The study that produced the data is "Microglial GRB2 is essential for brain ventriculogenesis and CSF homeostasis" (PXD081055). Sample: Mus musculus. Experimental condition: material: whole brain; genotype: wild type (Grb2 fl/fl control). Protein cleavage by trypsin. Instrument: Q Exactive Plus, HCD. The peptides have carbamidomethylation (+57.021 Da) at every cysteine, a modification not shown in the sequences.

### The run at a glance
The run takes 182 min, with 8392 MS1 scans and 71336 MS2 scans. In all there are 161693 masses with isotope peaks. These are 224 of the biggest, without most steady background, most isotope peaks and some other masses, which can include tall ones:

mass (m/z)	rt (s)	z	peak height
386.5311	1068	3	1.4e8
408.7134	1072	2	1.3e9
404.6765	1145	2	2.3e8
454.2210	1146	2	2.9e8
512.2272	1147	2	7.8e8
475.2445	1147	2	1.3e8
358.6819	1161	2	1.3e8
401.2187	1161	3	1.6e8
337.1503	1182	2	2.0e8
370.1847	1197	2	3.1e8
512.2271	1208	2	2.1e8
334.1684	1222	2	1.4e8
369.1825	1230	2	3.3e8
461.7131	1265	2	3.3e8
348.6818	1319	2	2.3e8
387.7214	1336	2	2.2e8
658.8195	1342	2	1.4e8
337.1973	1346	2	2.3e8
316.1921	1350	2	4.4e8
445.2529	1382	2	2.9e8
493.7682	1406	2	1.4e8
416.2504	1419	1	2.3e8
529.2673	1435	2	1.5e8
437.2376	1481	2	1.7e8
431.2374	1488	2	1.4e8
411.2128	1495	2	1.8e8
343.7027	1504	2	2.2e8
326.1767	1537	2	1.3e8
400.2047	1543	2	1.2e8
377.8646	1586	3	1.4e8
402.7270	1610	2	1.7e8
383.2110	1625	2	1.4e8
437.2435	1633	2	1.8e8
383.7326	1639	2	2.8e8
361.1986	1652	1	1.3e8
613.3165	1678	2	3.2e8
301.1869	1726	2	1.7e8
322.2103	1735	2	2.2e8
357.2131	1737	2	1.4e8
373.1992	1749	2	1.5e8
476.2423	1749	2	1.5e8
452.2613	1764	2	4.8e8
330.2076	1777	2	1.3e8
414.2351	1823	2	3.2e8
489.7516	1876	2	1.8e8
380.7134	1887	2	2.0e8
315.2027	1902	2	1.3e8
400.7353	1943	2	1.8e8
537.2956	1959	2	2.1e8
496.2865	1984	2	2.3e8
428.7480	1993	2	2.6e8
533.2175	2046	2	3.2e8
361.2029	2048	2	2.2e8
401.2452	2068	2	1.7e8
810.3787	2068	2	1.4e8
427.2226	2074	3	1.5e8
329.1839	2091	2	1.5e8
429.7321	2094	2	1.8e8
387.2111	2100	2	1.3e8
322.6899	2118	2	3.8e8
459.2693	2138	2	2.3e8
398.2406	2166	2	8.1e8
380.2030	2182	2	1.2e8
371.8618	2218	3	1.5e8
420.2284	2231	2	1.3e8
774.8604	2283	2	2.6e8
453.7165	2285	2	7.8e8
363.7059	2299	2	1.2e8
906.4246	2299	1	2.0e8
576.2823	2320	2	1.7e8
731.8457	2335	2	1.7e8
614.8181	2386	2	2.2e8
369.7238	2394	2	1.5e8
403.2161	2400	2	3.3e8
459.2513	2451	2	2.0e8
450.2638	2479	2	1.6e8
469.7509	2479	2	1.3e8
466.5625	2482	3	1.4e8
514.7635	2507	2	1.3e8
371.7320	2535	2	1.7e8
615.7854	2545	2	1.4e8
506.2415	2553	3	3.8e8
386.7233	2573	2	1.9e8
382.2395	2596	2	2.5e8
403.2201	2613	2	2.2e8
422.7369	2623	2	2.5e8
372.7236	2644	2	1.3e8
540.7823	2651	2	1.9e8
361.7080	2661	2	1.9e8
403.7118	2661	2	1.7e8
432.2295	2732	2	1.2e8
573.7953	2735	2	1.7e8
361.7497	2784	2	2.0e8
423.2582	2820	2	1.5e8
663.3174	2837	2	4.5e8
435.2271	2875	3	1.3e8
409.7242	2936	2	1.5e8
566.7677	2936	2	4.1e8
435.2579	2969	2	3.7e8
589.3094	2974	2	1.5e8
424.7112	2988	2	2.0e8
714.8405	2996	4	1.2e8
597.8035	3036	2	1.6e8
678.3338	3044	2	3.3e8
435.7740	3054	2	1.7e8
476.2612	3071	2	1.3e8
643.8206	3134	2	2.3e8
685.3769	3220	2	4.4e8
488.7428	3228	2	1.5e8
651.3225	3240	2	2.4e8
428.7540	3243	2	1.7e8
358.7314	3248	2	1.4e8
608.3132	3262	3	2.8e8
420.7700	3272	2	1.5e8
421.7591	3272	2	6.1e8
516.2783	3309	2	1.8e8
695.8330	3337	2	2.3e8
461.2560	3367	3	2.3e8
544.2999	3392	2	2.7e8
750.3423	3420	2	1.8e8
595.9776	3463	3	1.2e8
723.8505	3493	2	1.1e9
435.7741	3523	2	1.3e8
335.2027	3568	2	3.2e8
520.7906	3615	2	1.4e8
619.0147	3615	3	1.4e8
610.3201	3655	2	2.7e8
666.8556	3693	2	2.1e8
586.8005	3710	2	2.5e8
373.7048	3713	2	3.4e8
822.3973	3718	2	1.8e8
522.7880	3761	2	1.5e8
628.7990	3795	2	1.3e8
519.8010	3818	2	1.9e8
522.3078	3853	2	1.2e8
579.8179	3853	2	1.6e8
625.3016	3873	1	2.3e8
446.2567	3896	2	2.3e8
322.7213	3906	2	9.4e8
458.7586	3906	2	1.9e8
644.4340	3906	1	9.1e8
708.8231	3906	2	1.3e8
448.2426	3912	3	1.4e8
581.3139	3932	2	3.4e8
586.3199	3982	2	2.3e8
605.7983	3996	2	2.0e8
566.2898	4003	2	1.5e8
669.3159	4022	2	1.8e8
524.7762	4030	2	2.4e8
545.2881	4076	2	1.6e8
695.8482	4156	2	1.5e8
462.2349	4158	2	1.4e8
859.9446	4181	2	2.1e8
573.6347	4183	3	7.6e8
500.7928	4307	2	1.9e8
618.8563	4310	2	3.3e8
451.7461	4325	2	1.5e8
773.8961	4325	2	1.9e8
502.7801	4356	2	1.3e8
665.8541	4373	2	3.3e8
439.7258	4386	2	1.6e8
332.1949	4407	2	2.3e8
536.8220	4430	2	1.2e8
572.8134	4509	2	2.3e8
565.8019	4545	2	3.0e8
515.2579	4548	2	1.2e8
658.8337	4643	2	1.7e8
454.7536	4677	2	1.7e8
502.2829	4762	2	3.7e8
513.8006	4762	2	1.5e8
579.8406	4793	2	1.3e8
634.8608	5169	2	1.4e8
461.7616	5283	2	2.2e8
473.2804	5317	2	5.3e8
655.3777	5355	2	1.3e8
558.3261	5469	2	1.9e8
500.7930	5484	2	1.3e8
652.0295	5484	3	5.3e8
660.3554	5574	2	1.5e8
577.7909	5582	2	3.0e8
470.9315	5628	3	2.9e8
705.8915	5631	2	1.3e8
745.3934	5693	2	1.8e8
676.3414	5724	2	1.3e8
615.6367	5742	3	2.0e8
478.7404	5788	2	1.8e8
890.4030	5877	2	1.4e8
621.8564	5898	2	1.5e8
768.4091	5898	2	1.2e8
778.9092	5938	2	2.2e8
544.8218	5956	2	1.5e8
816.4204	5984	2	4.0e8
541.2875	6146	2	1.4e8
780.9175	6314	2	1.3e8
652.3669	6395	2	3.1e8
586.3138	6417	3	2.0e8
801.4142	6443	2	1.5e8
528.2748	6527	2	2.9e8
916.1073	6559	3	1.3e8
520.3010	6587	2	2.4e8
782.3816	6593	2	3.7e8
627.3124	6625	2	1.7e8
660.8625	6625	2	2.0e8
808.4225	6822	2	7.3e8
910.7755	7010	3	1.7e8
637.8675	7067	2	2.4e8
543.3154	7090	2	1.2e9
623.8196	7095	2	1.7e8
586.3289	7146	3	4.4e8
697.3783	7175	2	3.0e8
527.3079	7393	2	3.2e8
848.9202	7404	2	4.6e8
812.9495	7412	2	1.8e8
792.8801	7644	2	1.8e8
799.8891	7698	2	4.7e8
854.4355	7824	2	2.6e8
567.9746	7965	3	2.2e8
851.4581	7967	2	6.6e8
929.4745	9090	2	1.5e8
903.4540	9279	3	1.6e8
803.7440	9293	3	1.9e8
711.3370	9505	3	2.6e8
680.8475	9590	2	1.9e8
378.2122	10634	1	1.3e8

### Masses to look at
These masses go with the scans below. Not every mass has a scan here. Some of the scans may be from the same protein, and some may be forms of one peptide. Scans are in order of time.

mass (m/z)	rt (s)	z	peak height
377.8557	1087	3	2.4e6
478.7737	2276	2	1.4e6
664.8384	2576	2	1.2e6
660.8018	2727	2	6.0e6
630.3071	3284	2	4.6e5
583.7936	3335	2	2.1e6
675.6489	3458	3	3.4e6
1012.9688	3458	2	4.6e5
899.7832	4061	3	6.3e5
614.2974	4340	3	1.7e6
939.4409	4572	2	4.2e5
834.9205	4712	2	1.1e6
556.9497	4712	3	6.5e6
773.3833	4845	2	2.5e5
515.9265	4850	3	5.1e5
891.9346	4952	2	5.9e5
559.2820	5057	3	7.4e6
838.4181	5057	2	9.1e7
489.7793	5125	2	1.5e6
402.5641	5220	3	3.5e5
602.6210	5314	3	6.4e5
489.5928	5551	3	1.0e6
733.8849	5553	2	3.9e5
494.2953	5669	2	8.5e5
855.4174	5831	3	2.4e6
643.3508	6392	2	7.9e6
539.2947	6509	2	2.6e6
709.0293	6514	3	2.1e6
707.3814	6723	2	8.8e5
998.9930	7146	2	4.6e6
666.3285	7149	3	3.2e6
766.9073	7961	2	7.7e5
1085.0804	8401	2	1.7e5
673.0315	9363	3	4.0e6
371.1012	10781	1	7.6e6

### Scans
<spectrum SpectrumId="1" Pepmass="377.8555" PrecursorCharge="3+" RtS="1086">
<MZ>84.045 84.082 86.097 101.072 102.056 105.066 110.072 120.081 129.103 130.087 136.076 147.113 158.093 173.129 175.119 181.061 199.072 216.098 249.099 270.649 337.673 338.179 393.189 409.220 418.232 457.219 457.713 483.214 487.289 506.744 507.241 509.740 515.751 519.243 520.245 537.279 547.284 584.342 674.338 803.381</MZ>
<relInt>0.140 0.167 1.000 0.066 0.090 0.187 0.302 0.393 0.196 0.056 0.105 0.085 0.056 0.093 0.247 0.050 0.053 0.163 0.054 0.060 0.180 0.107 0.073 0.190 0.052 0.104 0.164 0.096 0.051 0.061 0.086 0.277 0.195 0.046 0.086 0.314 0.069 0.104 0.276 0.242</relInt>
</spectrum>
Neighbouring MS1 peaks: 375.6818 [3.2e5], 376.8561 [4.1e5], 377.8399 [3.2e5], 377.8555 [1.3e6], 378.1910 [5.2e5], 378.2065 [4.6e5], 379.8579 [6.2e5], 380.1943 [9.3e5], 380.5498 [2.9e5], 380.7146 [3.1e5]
Proposed sequence: LSQEHQAYR
Estimated confidence: 99%
Also possible: none close
Annotation: E-H2O immonium 84.05; L/I immonium 86.10; Q immonium 101.07; E immonium 102.06; H immonium 110.07; Y immonium 136.08; y1-NH3 158.09; a2 173.13; y1 175.12; SQ internal 216.10; y5²⁺ 337.67; y2 338.18; y6-H2O²⁺ 393.19; y3 409.22; y7-H2O²⁺ 457.22; y7-NH3²⁺ 457.71; y8²⁺ 509.74; y4 537.28; y5 674.34; y6 803.38

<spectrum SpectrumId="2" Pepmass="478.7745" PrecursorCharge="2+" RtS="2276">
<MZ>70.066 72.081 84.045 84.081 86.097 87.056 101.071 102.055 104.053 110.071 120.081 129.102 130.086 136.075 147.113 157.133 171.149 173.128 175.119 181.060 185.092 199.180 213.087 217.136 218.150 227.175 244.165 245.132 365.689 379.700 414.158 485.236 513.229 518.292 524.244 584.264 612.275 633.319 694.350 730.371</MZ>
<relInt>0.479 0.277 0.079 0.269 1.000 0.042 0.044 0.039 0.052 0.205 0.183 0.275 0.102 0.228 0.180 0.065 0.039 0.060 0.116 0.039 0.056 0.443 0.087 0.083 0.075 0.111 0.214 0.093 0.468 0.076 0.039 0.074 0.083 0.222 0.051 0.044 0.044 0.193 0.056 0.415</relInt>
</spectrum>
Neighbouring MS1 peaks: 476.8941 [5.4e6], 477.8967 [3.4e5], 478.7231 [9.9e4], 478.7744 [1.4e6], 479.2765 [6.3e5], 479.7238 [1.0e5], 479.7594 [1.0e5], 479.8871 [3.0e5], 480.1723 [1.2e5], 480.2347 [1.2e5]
Proposed sequence: ILPDSGGVAK
Estimated confidence: 99%
Also possible: none close
Annotation: P immonium 70.07; V immonium 72.08; K-NH3 immonium 84.08; L/I immonium 86.10; y1-H2O 129.10; y1-NH3 130.09; y1 147.11; PD-CO internal 185.09; a2 199.18; PD internal 213.09; y2 218.15; b2 227.18; y8²⁺ 365.69; PDSGG internal 414.16; PDSGGV internal 513.23; y6 518.29; y7 633.32; y8 730.37

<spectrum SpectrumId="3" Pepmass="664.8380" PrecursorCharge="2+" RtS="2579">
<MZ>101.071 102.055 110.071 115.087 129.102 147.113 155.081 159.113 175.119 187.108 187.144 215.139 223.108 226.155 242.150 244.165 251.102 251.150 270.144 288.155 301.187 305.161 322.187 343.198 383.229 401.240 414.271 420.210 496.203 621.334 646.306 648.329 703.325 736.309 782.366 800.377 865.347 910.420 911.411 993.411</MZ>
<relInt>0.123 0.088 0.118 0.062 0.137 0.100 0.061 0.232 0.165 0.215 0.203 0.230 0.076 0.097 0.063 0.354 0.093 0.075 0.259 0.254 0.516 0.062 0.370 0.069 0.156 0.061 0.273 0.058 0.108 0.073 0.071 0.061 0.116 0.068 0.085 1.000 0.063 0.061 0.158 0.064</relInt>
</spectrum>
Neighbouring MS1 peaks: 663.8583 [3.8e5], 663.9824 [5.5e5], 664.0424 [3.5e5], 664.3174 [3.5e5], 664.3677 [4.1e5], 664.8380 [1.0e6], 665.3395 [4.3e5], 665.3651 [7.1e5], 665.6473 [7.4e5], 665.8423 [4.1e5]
Proposed sequence: SVTLQPGPEDTGK
Estimated confidence: 99%
Also possible: none close
Annotation: Q immonium 101.07; E immonium 102.06; y1-H2O 129.10; y1 147.11; PG internal 155.08; a2 159.11; b2 187.11; TL-CO internal 187.14; TL internal 215.14; LQ internal 242.15; b3-H2O 270.14; b3 288.16; TLQ internal 343.20; b4-H2O 383.23; b4 401.24; y4 420.21; PGPED internal 496.20; y6 646.31; y7 703.33; y8-H2O 782.37; y8 800.38; y9-H2O 910.42; y9-NH3 911.41

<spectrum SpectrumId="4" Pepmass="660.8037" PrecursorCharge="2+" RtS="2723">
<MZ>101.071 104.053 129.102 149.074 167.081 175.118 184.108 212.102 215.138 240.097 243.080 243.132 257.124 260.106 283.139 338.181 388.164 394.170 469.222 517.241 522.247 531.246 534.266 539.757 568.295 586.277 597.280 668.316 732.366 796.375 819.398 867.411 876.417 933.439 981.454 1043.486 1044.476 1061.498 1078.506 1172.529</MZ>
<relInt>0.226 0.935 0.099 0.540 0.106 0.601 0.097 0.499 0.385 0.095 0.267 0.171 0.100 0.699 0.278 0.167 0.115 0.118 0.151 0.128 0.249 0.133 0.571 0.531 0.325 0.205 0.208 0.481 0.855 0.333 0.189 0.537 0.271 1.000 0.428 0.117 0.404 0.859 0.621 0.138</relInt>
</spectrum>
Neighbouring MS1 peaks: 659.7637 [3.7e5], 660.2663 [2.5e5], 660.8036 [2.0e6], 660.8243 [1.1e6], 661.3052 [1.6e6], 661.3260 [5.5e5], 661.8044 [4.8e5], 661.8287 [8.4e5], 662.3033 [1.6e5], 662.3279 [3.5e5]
Proposed sequence: MQQGGSPTPFDR
Estimated confidence: 99%
Also possible: none close
Annotation: Q immonium 101.07; M immonium 104.05; y1 175.12; b2-NH3 243.08; QQ internal 257.12; b2 260.11; b3 388.16; y4-NH3 517.24; y10-H2O²⁺ 522.25; y4 534.27; y11-H2O²⁺ 586.28; y6 732.37; y7 819.40; y8 876.42; y9 933.44; y10-H2O 1043.49; y10-NH3 1044.48; y10 1061.50; y11-NH3 1172.53

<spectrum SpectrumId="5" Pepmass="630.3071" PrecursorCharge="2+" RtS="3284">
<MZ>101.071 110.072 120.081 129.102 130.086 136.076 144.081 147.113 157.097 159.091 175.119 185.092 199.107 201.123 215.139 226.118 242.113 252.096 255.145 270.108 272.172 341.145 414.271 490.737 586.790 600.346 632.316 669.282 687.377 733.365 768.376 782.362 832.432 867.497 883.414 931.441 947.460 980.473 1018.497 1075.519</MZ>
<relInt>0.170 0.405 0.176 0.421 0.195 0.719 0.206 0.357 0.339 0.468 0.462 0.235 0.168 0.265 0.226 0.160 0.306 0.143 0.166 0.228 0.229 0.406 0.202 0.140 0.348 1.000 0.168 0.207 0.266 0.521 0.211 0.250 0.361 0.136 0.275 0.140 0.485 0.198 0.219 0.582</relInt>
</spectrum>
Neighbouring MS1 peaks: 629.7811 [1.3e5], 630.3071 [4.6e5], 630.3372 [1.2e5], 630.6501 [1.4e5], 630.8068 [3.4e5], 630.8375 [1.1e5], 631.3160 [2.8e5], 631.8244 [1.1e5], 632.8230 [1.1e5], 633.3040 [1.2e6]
Proposed sequence: SPGADVTCSLPR
Estimated confidence: 99%
Also possible: none close
Annotation: a2 157.10; y1 175.12; b2 185.09; PGA internal 226.12; b3 242.11; y2-NH3 255.15; y2 272.17; PGAD internal 341.15; y11²⁺ 586.79; y5 632.32; y6 733.37; y7 832.43; y8 947.46; y9 1018.50; y10 1075.52

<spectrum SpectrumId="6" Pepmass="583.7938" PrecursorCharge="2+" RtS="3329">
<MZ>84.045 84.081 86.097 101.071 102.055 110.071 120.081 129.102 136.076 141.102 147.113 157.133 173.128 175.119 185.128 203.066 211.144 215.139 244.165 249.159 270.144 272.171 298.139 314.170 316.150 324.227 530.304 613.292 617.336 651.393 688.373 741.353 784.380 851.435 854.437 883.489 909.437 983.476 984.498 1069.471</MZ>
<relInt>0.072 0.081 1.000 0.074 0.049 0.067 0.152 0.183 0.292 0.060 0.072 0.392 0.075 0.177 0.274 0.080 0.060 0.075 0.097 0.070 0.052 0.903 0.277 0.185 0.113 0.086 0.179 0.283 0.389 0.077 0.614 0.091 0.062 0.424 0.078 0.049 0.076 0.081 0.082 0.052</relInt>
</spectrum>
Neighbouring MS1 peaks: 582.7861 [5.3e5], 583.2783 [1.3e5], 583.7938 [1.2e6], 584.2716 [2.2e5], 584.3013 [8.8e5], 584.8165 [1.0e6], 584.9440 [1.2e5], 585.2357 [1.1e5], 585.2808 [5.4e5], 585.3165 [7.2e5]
Proposed sequence: DSLYASGANLR
Estimated confidence: 99%
Also possible: none close
Annotation: L/I immonium 86.10; Y immonium 136.08; y1 175.12; b2 203.07; b3-H2O 298.14; b3 316.15; y5 530.30; y6 617.34; y7 688.37; y8 851.44

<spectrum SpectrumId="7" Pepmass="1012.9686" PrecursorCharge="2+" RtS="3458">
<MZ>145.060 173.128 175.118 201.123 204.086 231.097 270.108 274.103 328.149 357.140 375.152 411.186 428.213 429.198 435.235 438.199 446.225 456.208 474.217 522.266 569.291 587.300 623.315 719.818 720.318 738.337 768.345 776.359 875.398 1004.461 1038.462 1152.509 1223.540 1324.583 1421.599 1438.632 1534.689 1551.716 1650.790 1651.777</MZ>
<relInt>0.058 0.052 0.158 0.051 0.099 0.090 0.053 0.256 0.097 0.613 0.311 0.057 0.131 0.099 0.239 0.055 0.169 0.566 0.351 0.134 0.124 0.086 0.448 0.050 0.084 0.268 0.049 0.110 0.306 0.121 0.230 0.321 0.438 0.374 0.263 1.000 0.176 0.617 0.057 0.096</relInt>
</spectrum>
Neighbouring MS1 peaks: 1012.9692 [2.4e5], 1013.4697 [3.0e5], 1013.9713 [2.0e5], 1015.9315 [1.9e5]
Proposed sequence: SGETVINTANYHDTSPYR
Estimated confidence: 99%
Also possible: none close
Annotation: b2 145.06; TV-CO internal 173.13; y1 175.12; TV internal 201.12; ET internal 231.10; b3 274.10; b4-H2O 357.14; b4 375.15; y3 435.24; a5 446.23; b5-H2O 456.21; b5 474.22; y4 522.27; b6-H2O 569.29; b6 587.30; y5 623.32; y12²⁺ 719.82; y12²⁺ iso1 720.32; y6 738.34; y13²⁺ 776.36; y7 875.40; precursor-NH3²⁺ 1004.46; y8 1038.46; y9 1152.51; y10 1223.54; y11 1324.58; y12-NH3 1421.60; y12 1438.63; y13-NH3 1534.69; y13 1551.72; y14 1650.79

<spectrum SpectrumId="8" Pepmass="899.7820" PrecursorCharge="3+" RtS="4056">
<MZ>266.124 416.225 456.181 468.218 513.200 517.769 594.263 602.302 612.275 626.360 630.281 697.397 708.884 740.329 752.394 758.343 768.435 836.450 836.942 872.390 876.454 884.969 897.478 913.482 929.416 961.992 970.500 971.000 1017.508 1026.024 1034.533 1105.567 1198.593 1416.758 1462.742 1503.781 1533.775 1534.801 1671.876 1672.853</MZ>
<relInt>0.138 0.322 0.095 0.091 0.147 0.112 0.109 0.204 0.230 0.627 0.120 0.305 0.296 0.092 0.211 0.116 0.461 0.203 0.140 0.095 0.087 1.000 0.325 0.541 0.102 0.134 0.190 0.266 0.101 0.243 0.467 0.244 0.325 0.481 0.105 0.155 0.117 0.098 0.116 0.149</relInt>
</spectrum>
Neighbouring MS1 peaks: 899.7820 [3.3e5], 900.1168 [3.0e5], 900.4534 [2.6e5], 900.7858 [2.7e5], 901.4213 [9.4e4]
Proposed sequence: AGSGSGGGVQNGPPASPTLAHEAAPLPSGR
Estimated confidence: 90%
Also possible: none close
Annotation: y4 416.23; b7-H2O 456.18; b8-H2O 513.20; y10²⁺ 517.77; b9-H2O 612.28; y6 626.36; b9 630.28; y7 697.40; y14²⁺ 708.88; b10-H2O 740.33; y15²⁺ 752.39; b10 758.34; y8 768.44; y17²⁺ 836.45; b11 872.39; y18-NH3²⁺ 876.45; y18²⁺ 884.97; y9 897.48; y19²⁺ 913.48; b12 929.42; y20-NH3²⁺ 961.99; y20²⁺ 970.50; y20²⁺ iso1 971.00; y10-NH3 1017.51; y21-NH3²⁺ 1026.02; y10 1034.53; y11 1105.57; y14 1416.76; y15 1503.78; y17 1671.88

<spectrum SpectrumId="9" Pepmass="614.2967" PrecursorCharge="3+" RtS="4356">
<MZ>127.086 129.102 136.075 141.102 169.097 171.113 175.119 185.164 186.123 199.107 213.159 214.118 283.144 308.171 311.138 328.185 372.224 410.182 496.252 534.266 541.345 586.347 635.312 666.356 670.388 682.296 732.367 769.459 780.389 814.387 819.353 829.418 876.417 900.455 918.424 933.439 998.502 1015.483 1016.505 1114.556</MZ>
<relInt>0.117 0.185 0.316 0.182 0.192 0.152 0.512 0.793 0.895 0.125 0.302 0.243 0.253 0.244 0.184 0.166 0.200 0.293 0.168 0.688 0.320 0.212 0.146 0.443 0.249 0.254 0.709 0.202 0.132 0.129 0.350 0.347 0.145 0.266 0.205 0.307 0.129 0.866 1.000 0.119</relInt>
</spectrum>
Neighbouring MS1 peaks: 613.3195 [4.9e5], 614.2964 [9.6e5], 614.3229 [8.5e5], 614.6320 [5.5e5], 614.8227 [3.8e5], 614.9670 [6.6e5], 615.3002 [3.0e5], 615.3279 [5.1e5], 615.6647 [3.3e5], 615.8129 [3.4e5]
Relative to scan 4, the neutral mass is about 520.28 Da heavier. Recurring here: scan 4's y1, y4, y6, y8 and y9. Shifted by that mass: scan 4's b2 to 780.39 (b7 here).
Proposed sequence: NVLGHMQQGGSPTPFDR
Estimated confidence: 99%
Also possible: none close
Annotation: y1 175.12; a2 186.12; b2 214.12; LGH internal 308.17; y4 534.27; y5 635.31; y6 732.37; b7 780.39; y15²⁺ 814.39; y8 876.42; y9 933.44

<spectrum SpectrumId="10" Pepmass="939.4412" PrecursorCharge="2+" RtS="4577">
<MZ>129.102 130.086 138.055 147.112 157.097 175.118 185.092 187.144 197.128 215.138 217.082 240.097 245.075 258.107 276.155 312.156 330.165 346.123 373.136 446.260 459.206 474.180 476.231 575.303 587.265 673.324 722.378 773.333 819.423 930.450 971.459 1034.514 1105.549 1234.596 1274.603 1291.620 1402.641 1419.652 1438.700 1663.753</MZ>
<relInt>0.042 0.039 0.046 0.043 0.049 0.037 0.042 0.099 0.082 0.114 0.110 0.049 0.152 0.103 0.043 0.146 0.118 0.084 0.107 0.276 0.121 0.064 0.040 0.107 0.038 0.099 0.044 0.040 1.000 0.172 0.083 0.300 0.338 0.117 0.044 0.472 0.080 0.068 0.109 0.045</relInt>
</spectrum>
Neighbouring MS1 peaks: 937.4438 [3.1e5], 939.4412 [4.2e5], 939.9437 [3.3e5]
Proposed sequence: LTDEQGEASQPFEGLEK
Estimated confidence: 99%
Also possible: none close
Annotation: y1-H2O 129.10; y1-NH3 130.09; y1 147.11; a2 187.14; b2-H2O 197.13; b2 215.14; TD internal 217.08; EQ-H2O internal 240.10; DE internal 245.08; EQ internal 258.11; y2 276.16; b3-H2O 312.16; b3 330.17; TDE internal 346.12; DEQ internal 373.14; y4 446.26; b4 459.21; TDEQ internal 474.18; y5 575.30; b5 587.27; y6 722.38; b7 773.33; y7 819.42; y9 1034.51; y10 1105.55; y11 1234.60; y12-NH3 1274.60; y12 1291.62; y13-NH3 1402.64; y15 1663.75

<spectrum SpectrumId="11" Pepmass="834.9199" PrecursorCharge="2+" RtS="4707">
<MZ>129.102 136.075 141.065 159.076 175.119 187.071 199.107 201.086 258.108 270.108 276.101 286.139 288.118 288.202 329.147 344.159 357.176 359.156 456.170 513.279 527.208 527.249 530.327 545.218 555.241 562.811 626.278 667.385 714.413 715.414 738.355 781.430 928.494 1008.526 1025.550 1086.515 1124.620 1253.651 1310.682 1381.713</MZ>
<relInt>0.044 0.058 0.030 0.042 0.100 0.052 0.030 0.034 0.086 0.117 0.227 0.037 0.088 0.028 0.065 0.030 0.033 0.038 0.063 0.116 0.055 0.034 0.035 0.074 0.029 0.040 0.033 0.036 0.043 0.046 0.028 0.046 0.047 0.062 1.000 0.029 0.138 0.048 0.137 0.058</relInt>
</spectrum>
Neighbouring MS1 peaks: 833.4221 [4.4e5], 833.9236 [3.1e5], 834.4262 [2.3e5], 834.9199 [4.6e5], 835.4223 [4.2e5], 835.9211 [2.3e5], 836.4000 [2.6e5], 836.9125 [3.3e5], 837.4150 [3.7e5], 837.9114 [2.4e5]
Proposed sequence: ASEAGEVPFNHEILR
Estimated confidence: 99%
Also possible: none close
Annotation: b2-H2O 141.07; b2 159.08; y1 175.12; GE internal 187.07; EA internal 201.09; EAG internal 258.11; b3-H2O 270.11; GEV internal 286.14; b3 288.12; y2 288.20; AGEV internal 357.18; b4 359.16; y8²⁺ 513.28; b6-H2O 527.21; y4 530.33; b6 545.22; y9²⁺ 562.81; b7-H2O 626.28; y5 667.39; PFNHEI internal 738.36; y6 781.43; y7 928.49; y8-NH3 1008.53; y8 1025.55; y9 1124.62; y10 1253.65; y11 1310.68; y12 1381.71

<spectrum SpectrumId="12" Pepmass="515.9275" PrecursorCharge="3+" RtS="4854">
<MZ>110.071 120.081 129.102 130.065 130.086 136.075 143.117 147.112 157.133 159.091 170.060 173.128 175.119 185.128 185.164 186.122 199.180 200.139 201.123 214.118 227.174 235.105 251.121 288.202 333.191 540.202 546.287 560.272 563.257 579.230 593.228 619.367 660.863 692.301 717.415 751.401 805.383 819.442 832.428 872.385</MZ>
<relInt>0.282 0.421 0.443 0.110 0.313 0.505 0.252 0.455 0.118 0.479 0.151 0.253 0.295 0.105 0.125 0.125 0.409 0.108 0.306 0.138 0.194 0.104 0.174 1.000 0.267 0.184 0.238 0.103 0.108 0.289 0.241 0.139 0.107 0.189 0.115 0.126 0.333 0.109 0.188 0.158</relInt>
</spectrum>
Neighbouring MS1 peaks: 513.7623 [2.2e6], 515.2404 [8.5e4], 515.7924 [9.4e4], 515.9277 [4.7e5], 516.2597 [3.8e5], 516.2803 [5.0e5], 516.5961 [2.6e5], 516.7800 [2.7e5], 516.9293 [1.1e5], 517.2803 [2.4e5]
Proposed sequence: VNAYLIHDTADWK
Estimated confidence: 90%
Also possible: none close
Annotation: H immonium 110.07; y1-H2O 129.10; y1-NH3 130.09; Y immonium 136.08; y1 147.11; W immonium 159.09; a2 186.12; b2 214.12; y2 333.19; y7 872.39

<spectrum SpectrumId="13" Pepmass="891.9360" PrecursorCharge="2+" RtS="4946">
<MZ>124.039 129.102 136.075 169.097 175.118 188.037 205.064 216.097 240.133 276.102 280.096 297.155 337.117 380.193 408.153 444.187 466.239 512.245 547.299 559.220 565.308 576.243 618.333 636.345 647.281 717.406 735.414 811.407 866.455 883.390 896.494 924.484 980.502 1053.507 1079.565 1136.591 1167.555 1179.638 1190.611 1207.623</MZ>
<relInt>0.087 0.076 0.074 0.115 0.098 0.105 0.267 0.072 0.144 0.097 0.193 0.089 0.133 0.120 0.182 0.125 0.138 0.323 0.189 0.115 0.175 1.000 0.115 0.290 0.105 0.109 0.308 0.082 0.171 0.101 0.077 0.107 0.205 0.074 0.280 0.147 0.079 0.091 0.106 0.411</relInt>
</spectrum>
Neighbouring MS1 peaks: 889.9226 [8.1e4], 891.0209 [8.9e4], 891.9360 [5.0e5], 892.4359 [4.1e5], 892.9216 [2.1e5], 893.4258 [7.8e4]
Proposed sequence: GGLHTVAVMNVGAPAAGM(ox)N
Estimated confidence: 99%
Also possible: none close
Annotation: AP internal 169.10; GM(ox) internal 205.06; y2-CH4SO 216.10; APA internal 240.13; AGM(ox) internal 276.10; y2 280.10; GAPA internal 297.16; y3 337.12; y4 408.15; PAAGM(ox) internal 444.19; b5 466.24; y6-CH4SO 512.25; b6-H2O 547.30; y6-NH3 559.22; b6 565.31; y6 576.24; b7-H2O 618.33; b7 636.35; y7 647.28; b8-H2O 717.41; b8 735.41; b9 866.46; b10 980.50; b11 1079.57; b12 1136.59; b13 1207.62

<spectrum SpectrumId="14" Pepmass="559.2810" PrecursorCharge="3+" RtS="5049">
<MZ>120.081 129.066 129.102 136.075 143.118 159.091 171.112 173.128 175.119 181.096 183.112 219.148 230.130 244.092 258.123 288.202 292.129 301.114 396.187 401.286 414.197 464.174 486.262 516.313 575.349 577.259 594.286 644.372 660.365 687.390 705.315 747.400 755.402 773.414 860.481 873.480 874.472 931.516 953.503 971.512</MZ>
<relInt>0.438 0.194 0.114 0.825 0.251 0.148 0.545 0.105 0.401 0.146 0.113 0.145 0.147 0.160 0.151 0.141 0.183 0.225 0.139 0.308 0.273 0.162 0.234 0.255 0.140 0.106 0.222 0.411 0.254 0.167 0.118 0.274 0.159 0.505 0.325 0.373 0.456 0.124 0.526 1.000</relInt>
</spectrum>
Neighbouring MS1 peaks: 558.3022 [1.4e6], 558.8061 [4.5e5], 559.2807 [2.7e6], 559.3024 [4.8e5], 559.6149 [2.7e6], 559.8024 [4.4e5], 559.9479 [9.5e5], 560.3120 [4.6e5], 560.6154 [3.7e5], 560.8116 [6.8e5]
Proposed sequence: IGAGDYQPTEQDILR
Estimated confidence: 99%
Also possible: none close
Annotation: GA internal 129.07; Y immonium 136.08; a2 143.12; b2 171.11; y1 175.12; QD internal 244.09; y2 288.20; YQ internal 292.13; GAGD internal 301.11; b5-H2O 396.19; y3 401.29; b5 414.20; GDYQ internal 464.17; y8²⁺ 486.26; y4 516.31; b6 577.26; y5 644.37; b7 705.32; y6-H2O 755.40; y6 773.41; y8-H2O 953.50; y8 971.51

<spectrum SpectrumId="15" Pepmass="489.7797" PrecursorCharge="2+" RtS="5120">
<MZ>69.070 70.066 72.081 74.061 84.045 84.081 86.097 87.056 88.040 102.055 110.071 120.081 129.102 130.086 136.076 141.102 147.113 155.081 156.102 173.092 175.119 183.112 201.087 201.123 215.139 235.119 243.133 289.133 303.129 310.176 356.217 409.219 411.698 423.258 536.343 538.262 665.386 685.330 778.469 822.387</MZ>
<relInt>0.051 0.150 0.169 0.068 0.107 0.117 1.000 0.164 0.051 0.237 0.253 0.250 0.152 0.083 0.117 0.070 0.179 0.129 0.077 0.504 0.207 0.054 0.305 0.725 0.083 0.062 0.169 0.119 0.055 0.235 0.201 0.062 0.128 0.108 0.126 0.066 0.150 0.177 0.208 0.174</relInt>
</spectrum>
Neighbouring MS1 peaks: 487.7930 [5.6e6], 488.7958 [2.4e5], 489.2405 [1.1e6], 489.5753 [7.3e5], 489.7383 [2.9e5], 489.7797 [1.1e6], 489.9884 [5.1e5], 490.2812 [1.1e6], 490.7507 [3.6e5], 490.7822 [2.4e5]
Proposed sequence: AEIELLYK
Estimated confidence: 99%
Also possible: none close
Annotation: E-H2O immonium 84.05; K-NH3 immonium 84.08; L/I immonium 86.10; E immonium 102.06; y1-H2O 129.10; y1-NH3 130.09; Y immonium 136.08; y1 147.11; a2 173.09; b2 201.09; EI-CO internal 215.14; EI internal 243.13; y2 310.18; IEL internal 356.22; y3 423.26; y4 536.34; y5 665.39; y6 778.47
Probably mixed in: DITSNIHFEAYR/3 at m/z 489.24, with y1 175.12; y3 409.22; y4 538.26; y5 685.33; y6 822.39

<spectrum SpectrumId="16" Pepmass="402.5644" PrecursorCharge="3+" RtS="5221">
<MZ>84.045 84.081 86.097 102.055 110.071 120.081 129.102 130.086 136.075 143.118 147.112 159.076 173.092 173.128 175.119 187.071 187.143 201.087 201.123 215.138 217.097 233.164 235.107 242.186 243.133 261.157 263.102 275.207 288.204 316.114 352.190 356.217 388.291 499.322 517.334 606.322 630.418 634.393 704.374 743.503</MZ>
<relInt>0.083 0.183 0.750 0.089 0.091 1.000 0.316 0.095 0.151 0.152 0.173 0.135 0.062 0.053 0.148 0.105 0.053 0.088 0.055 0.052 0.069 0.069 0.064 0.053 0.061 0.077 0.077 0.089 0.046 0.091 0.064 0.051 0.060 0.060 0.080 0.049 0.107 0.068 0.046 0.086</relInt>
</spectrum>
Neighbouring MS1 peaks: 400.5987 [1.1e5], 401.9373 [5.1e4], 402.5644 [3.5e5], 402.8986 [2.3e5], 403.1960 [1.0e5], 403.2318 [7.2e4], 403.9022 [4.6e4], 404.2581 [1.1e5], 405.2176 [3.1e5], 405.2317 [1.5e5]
Proposed sequence: FDAELLEIKK
Estimated confidence: 99%
Also possible: none close
Annotation: E-H2O immonium 84.05; K-NH3 immonium 84.08; L/I immonium 86.10; E immonium 102.06; F immonium 120.08; y1-H2O 129.10; y1-NH3 130.09; y1 147.11; DA-CO internal 159.08; AE-CO internal 173.09; DA internal 187.07; AE internal 201.09; EL-CO internal 215.14; a2 235.11; IK internal 242.19; EL internal 243.13; b2 263.10; y2 275.21; DAE internal 316.11; ELL internal 356.22; y3 388.29; y4-H2O 499.32; y4 517.33; y5 630.42; y6 743.50

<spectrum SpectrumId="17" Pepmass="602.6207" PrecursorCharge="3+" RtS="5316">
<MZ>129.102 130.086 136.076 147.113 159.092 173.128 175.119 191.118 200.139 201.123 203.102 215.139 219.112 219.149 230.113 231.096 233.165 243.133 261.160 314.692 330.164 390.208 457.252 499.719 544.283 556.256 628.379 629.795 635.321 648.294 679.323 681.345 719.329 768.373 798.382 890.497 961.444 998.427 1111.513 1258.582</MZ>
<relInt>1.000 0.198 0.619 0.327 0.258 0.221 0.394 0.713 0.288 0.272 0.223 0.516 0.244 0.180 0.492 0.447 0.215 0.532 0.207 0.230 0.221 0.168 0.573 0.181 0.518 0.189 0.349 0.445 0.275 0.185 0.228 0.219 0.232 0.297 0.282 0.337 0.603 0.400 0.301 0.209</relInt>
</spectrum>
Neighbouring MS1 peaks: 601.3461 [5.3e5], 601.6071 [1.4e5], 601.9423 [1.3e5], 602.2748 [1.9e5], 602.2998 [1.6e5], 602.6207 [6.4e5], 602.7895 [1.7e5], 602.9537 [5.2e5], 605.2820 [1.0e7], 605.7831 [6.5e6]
Proposed sequence: AFTEVFLDDSHSPANR
Estimated confidence: 99%
Also possible: none close
Annotation: y1 175.12; a2 191.12; b2 219.11; TEV internal 330.16; y4 457.25; y9²⁺ 499.72; y5 544.28; y10²⁺ 556.26; y11²⁺ 629.80; y12²⁺ 679.32; y6 681.35; y7 768.37; y9 998.43; y10 1111.51; y11 1258.58

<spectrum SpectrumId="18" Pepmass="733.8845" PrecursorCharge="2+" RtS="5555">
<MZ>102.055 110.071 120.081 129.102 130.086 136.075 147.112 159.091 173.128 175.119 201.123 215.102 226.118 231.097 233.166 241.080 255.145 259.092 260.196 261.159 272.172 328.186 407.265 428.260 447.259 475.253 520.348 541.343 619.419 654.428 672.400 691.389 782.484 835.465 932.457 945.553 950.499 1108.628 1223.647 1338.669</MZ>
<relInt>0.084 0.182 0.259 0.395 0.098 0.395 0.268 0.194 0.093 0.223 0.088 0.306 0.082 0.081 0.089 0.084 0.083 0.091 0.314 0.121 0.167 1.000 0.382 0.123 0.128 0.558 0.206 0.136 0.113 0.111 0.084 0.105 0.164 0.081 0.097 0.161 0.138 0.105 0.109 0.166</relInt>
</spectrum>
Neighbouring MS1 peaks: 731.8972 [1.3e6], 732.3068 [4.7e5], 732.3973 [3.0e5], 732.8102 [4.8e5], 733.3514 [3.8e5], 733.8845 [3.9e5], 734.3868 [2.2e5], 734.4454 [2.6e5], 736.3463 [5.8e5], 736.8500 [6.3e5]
Proposed sequence: KDDYYQILGVPR
Estimated confidence: 99%
Also possible: none close
Annotation: Y immonium 136.08; y1 175.12; b2-H2O 226.12; y2-NH3 255.15; y2 272.17; y4 428.26; y5 541.34; y6 654.43; y7 782.48; y8 945.55; y9 1108.63; y10 1223.65; y11 1338.67

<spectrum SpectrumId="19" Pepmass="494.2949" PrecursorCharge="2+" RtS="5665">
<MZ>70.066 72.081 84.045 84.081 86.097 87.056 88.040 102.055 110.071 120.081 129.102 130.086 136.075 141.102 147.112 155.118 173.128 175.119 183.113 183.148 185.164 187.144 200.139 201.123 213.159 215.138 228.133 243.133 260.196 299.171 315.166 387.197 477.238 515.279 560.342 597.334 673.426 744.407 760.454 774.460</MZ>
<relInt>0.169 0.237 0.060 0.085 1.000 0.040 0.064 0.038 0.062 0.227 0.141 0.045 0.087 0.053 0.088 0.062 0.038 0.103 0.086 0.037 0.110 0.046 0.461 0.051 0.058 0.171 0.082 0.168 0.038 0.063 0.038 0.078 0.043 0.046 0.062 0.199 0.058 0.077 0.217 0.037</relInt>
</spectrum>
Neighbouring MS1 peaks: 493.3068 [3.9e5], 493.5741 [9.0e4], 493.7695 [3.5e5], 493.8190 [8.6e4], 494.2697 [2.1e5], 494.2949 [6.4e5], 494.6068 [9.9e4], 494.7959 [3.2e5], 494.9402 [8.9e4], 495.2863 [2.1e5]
Proposed sequence: NISLSNLVK
Estimated confidence: 98%
Also possible: none close
Annotation: V immonium 72.08; K-NH3 immonium 84.08; L/I immonium 86.10; a1 87.06; y1-H2O 129.10; y1-NH3 130.09; y1 147.11; IS-CO internal 173.13; IS-H2O internal 183.11; LV-CO internal 185.16; a2 200.14; IS internal 201.12; LV internal 213.16; b2 228.13; b3 315.17; b5 515.28; y5 560.34; y6 673.43; y7 760.45

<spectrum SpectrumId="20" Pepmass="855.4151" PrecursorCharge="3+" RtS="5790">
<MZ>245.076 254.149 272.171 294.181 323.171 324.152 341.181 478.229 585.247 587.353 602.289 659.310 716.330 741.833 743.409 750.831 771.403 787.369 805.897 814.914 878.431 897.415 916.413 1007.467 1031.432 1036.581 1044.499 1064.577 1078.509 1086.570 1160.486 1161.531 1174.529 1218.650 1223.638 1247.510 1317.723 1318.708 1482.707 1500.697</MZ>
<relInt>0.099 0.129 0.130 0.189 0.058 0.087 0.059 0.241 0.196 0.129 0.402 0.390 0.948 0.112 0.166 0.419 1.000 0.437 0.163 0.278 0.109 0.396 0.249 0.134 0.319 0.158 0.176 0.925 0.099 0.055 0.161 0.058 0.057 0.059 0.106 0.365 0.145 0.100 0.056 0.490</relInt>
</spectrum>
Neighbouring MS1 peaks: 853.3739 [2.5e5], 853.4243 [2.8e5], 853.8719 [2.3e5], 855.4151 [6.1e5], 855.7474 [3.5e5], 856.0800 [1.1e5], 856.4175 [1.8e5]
Proposed sequence: GPPPEPPVPPVPGVSEDEAGGPGSADR
Estimated confidence: 90%
Also possible: none close
Annotation: ED internal 245.08; VPG internal 254.15; PPV internal 294.18; PGVS internal 341.18; b5 478.23; PGVSED internal 585.25; PPVPPV internal 587.35; y6 602.29; y7 659.31; y8 716.33; y16-H2O²⁺ 741.83; a8 743.41; y16²⁺ 750.83; b8 771.40; y9 787.37; y19²⁺ 897.42; y10 916.41; y11 1031.43; a11 1036.58; b11 1064.58; y12 1160.49; b13 1218.65; y13 1247.51; b14 1317.72

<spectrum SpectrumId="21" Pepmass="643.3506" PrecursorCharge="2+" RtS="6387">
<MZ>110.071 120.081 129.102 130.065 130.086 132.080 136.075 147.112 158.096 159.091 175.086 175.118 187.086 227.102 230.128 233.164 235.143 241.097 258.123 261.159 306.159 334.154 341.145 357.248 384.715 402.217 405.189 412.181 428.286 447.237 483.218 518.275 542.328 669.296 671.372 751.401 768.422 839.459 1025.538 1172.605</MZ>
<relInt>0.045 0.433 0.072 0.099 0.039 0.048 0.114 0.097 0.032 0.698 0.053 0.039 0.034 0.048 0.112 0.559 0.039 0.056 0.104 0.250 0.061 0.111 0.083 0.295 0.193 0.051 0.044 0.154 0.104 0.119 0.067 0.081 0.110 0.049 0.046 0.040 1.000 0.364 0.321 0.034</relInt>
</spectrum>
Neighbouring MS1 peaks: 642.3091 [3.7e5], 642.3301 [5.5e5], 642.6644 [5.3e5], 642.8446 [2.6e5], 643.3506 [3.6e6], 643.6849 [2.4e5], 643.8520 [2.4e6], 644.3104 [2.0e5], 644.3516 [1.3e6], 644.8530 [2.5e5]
Proposed sequence: IFWAPENAPLK
Estimated confidence: 99%
Also possible: none close
Annotation: F immonium 120.08; y1-H2O 129.10; y1-NH3 130.09; y1 147.11; W immonium 159.09; PE internal 227.10; WA-CO internal 230.13; a2 233.16; WA internal 258.12; b2 261.16; FW-CO internal 306.16; FW internal 334.15; PEN internal 341.15; y3 357.25; y7²⁺ 384.72; FWA internal 405.19; APEN internal 412.18; y4 428.29; b3 447.24; b4 518.28; y5 542.33; y6 671.37; y7-NH3 751.40; y7 768.42; y8 839.46; y9 1025.54; y10 1172.61

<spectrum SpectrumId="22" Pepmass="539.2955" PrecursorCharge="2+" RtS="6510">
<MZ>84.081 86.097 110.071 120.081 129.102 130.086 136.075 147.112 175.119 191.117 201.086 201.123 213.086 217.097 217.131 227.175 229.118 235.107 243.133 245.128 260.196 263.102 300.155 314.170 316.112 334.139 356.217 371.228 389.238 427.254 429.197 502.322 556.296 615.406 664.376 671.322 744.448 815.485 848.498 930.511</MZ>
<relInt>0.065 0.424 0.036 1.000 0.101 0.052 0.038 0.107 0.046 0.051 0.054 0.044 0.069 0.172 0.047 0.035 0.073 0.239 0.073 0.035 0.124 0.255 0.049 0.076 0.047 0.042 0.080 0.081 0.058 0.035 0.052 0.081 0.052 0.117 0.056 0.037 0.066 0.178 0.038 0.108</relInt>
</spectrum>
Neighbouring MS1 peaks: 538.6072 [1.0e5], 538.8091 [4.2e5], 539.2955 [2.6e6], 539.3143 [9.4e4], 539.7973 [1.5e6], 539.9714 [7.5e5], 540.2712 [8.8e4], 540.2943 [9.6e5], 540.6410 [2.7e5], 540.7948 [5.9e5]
Against scan 16, this peptide measures about 128.09 Da lighter. Recurring here: that scan's b2 and y1. Moved by the same mass: scan 16's y3 to 260.20 (y2 here), y4 to 389.24 (y3 here), y5 to 502.32 (y4 here), y6 to 615.41 (y5 here).
Proposed sequence: FDAELLEIK
Estimated confidence: 99%
Also possible: none close
Annotation: K-NH3 immonium 84.08; L/I immonium 86.10; F immonium 120.08; y1-H2O 129.10; y1-NH3 130.09; y1 147.11; AE internal 201.09; LL internal 227.18; a2 235.11; EL internal 243.13; y2 260.20; b2 263.10; AEL internal 314.17; DAE internal 316.11; b3 334.14; ELL internal 356.22; y3-H2O 371.23; y3 389.24; AELL internal 427.25; DAEL internal 429.20; y4 502.32; y5 615.41; y6 744.45; y7 815.49; y8 930.51

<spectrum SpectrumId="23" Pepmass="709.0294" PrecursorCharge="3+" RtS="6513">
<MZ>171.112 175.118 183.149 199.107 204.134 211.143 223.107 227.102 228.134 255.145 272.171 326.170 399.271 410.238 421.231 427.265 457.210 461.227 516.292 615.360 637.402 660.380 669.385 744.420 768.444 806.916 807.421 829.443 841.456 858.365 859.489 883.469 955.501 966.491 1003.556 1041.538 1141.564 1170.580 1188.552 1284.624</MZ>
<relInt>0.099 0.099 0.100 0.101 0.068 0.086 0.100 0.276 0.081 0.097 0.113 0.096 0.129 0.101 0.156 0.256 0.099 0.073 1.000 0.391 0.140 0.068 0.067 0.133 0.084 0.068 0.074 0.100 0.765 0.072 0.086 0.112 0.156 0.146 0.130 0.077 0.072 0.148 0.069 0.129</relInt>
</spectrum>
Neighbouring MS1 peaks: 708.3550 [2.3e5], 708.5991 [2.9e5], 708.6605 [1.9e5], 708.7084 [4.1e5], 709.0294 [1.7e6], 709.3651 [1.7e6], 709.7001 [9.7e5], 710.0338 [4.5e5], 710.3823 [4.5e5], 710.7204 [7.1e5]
Proposed sequence: KANIPIMDTGENPEVPFPR
Estimated confidence: 99%
Also possible: none close
Annotation: y1 175.12; IP-CO internal 183.15; PE-CO internal 199.11; IP internal 211.14; PE internal 227.10; NI internal 228.13; y2-NH3 255.15; y2 272.17; PEV internal 326.17; a4 399.27; b4-NH3 410.24; y7²⁺ 421.23; b4 427.27; PIMD internal 457.21; y4 516.29; y5 615.36; b6 637.40; b7 768.44; y7 841.46; b8 883.47; y8 955.50; b10 1041.54; y10 1141.56; b11 1170.58; b12 1284.62

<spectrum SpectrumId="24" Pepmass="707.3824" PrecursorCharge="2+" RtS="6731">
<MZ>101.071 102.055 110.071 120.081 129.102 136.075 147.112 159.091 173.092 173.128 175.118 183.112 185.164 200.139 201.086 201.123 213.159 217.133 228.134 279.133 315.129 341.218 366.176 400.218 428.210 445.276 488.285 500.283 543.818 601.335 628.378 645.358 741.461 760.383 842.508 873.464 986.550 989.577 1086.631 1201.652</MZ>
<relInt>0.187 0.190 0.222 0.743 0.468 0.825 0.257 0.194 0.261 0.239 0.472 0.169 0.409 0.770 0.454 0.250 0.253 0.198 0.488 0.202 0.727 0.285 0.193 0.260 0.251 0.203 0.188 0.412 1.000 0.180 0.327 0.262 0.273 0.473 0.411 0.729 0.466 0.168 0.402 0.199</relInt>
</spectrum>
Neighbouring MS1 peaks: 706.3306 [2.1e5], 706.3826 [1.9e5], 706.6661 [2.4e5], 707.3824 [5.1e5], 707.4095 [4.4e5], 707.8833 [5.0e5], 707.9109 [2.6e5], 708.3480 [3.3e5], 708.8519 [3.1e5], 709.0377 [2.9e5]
Proposed sequence: AENLLLDAEANIK
Estimated confidence: 99%
Also possible: none close
Annotation: E immonium 102.06; y1-H2O 129.10; y1 147.11; a2 173.09; b2 201.09; b3 315.13; NLL internal 341.22; a4 400.22; b4 428.21; y4 445.28; y6 645.36; y7 760.38; y8 873.46; y9 986.55

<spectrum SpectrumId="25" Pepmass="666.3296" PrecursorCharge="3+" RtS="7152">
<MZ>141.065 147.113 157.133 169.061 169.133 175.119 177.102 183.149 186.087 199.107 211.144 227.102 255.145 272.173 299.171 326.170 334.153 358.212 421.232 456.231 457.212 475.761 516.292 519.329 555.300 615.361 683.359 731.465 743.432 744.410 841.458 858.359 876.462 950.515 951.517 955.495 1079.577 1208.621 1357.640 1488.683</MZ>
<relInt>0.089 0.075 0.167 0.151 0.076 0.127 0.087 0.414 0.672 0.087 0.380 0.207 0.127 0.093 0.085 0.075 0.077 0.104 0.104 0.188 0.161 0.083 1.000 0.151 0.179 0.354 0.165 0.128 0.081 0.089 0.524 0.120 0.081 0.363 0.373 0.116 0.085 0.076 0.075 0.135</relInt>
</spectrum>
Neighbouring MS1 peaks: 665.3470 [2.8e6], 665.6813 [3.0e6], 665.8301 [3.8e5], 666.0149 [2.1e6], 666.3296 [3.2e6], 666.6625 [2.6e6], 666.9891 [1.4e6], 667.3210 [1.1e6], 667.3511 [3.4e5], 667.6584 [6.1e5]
Compared with scan 23, this peptide measures about 128.10 Da lighter. Recurring here: that scan's y1, y2, y4, y5, y7, y7²⁺ and y8. Moved by the same mass: that scan's b4 to 299.17 (b3 here).
Proposed sequence: ANIPIMDTGENPEVPFPR
Estimated confidence: 99%
Also possible: none close
Annotation: b2-NH3 169.06; y1 175.12; IP-CO internal 183.15; b2 186.09; PE-CO internal 199.11; IP internal 211.14; PE internal 227.10; y2-NH3 255.15; y2 272.17; b3 299.17; PEV internal 326.17; y7²⁺ 421.23; PIMD internal 457.21; y4 516.29; y5 615.36; y6 744.41; y7 841.46; y8 955.50; y12 1357.64; y13 1488.68
Probably mixed in: GSVPLFWEQPGLQVGSHR/3 at m/z 665.35, with y4 456.23; y5 555.30; y6 683.36; y9 950.52

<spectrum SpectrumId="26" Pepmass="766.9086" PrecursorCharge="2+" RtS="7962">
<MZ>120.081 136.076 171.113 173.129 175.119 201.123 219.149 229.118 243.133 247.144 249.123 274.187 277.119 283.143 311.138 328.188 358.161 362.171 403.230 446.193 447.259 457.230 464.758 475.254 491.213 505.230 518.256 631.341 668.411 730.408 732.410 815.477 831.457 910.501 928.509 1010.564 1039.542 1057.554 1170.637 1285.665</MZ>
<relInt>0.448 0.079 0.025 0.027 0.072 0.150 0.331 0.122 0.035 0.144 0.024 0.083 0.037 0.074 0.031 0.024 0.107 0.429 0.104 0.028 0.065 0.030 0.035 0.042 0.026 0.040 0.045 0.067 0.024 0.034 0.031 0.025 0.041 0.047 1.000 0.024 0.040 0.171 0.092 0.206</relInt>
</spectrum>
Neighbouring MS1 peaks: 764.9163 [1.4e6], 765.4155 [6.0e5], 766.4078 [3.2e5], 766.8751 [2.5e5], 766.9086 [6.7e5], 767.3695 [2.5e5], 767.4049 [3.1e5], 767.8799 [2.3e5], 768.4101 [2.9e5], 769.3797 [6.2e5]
Proposed sequence: TPFIDM(ox)LNSLPLR
Estimated confidence: 50%
Also possible: none close
Annotation: F immonium 120.08; a2 171.11; y1 175.12; y9-CH4SO 1010.56; y9-NH3 1057.55; y10-NH3 1170.64

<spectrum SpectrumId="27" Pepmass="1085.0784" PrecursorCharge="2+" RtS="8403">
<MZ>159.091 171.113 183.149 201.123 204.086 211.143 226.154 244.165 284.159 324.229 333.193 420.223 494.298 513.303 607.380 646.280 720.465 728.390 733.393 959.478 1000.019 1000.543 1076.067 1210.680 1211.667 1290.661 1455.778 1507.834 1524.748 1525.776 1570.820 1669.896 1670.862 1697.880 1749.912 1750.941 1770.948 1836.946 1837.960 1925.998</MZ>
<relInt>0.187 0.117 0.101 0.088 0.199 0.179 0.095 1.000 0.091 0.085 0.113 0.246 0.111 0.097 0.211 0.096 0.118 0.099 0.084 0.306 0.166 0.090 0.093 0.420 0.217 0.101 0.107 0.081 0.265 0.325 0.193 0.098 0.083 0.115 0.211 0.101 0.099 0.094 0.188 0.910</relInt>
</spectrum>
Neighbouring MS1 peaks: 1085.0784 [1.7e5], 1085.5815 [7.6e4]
Proposed sequence: AVVETVDNLLRPEALESWK
Estimated confidence: 99%
Also possible: none close
Annotation: W immonium 159.09; b2 171.11; y2 333.19; y3 420.22; y12²⁺ 728.39; y6 733.39; y8 959.48; y17²⁺ 1000.02; precursor-H2O²⁺ 1076.07; b11 1210.68; y12 1455.78; b14 1507.83; y13 1570.82; y14 1669.90; b16 1749.91; y15 1770.95; b17 1836.95; b17 iso1 1837.96

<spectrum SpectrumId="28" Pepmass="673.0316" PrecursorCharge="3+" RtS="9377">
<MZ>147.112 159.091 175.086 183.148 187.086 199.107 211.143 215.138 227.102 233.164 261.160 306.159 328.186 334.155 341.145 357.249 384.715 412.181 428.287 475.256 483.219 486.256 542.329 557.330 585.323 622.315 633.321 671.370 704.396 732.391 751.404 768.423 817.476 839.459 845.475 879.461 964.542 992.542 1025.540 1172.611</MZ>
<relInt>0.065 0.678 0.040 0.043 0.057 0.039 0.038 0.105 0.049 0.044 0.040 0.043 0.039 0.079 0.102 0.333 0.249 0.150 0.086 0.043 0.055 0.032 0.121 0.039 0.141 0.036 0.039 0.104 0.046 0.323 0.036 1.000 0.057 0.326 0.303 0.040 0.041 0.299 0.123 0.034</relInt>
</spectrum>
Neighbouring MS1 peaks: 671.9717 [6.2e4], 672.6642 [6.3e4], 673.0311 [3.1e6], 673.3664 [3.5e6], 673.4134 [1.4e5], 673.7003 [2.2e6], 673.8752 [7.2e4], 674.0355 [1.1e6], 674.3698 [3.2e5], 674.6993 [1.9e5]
Against scan 21, the neutral mass is about 731.39 Da heavier. Recurring here: scan 21's y4, y5, y6, y7, y7²⁺, y8, y9 and y10. Moved by the same mass: scan 21's b2 to 992.54 (b8 here).
Proposed sequence: KEDLVFIFWAPENAPLK
Estimated confidence: 99%
Also possible: none close
Annotation: y1 147.11; W immonium 159.09; PL-CO internal 183.15; PE-CO internal 199.11; PL internal 211.14; PE internal 227.10; FI-CO internal 233.16; FI internal 261.16; FW-CO internal 306.16; DLV internal 328.19; FW internal 334.16; PEN internal 341.15; y3 357.25; y7²⁺ 384.72; APEN internal 412.18; y4 428.29; DLVF internal 475.26; b4 486.26; y5 542.33; a5 557.33; b5 585.32; PENAPL internal 622.32; y6 671.37; a6 704.40; b6 732.39; y7-NH3 751.40; y7 768.42; a7 817.48; y8 839.46; b7 845.48; a8 964.54; b8 992.54; y9 1025.54; y10 1172.61

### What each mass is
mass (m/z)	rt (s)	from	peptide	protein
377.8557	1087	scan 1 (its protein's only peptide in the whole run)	LSQEHQAYR	Nudt2 (rests on one peptide)
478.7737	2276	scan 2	ILPDSGGVAK	Cnot1
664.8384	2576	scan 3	SVTLQPGPEDTGK	Arrb1 (or a close relative)
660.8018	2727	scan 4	MQQGGSPTPFDR	Pfkm
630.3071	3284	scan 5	SPGADVTCSLPR	Atg2b
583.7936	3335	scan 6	DSLYASGANLR	Adgrl1
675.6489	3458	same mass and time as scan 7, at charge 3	SGETVINTANYHDTSPYR	Adgrl1
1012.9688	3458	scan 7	SGETVINTANYHDTSPYR	Adgrl1
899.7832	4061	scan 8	AGSGSGGGVQNGPPASPTLAHEAAPLPSGR	Mark4
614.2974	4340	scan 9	NVLGHMQQGGSPTPFDR	Pfkm
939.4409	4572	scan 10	LTDEQGEASQPFEGLEK	Atg2b
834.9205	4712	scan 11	ASEAGEVPFNHEILR	Cops6
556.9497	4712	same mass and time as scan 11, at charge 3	ASEAGEVPFNHEILR	Cops6
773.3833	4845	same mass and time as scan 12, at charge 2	VNAYLIHDTADWK	Gba2
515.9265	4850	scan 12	VNAYLIHDTADWK	Gba2
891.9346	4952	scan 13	GGLHTVAVMNVGAPAAGM(ox)N	Pfkm
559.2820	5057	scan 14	IGAGDYQPTEQDILR	Gnao1
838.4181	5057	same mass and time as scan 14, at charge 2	IGAGDYQPTEQDILR	Gnao1
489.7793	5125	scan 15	AEIELLYK	Adgrl1
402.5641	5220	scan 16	FDAELLEIKK	Rwdd1
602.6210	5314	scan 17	AFTEVFLDDSHSPANR	Atg2b
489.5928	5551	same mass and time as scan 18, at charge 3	KDDYYQILGVPR	Dnaja3
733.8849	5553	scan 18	KDDYYQILGVPR	Dnaja3
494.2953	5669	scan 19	NISLSNLVK	Gba2
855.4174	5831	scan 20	GPPPEPPVPPVPGVSEDEAGGPGSADR	Adgrl1
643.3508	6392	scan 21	IFWAPENAPLK	Cfl1
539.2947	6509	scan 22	FDAELLEIK	Rwdd1
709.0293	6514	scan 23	KANIPIMDTGENPEVPFPR	Atp6v0a1
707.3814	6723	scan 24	AENLLLDAEANIK	Mark4
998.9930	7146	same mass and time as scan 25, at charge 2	ANIPIMDTGENPEVPFPR	Atp6v0a1
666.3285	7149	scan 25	ANIPIMDTGENPEVPFPR	Atp6v0a1
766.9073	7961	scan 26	TPFIDM(ox)LNSLPLR (uncertain)	Gba2, if the peptide is right
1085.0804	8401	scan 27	AVVETVDNLLRPEALESWK	Adgrl1
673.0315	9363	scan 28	KEDLVFIFWAPENAPLK	Cfl1
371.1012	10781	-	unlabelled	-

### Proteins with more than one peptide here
- Scans 4, 9 and 13: 3 peptides of ATP-dependent 6-phosphofructokinase, muscle type (Pfkm, P47857). These scans cover residues 398-416 and 657-673 of its 780 residues.
- Scans 5, 10 and 17: 3 peptides of Autophagy-related protein 2 homolog B (Atg2b, Q80XK6). These scans cover residues 136-152, 723-738 and 1741-1752 of its 2075 residues.
- Scans 6, 7, 15, 20 and 27: 5 peptides of Adhesion G protein-coupled receptor L1 (Adgrl1, Q80TR1). These scans cover residues 239-256, 614-632, 1296-1330 and 1374-1384 of its 1466 residues.
- Scans 8 and 24: 2 peptides of MAP/microtubule affinity-regulating kinase 4 (Mark4, Q8CIP4). These scans cover residues 184-196 and 579-608 of its 752 residues.
- Scans 12 and 19: 2 peptides of Non-lysosomal glucosylceramidase (Gba2, Q69ZF3). These scans cover residues 96-104 and 597-609 of its 918 residues. Scan 26 may belong here too.
- Scans 16 and 22: 2 peptides of RWD domain-containing protein 1 (Rwdd1, Q9CQK7). These scans cover residues 158-167 of its 243 residues.
- Scans 21 and 28: 2 peptides of Cofilin-1 (Cfl1, P18760). These scans cover residues 96-112 of its 166 residues.
- Scans 23 and 25: 2 peptides of V-type proton ATPase 116 kDa subunit a 1 (Atp6v0a1, Q9Z1G4). These scans cover residues 74-92 of its 839 residues.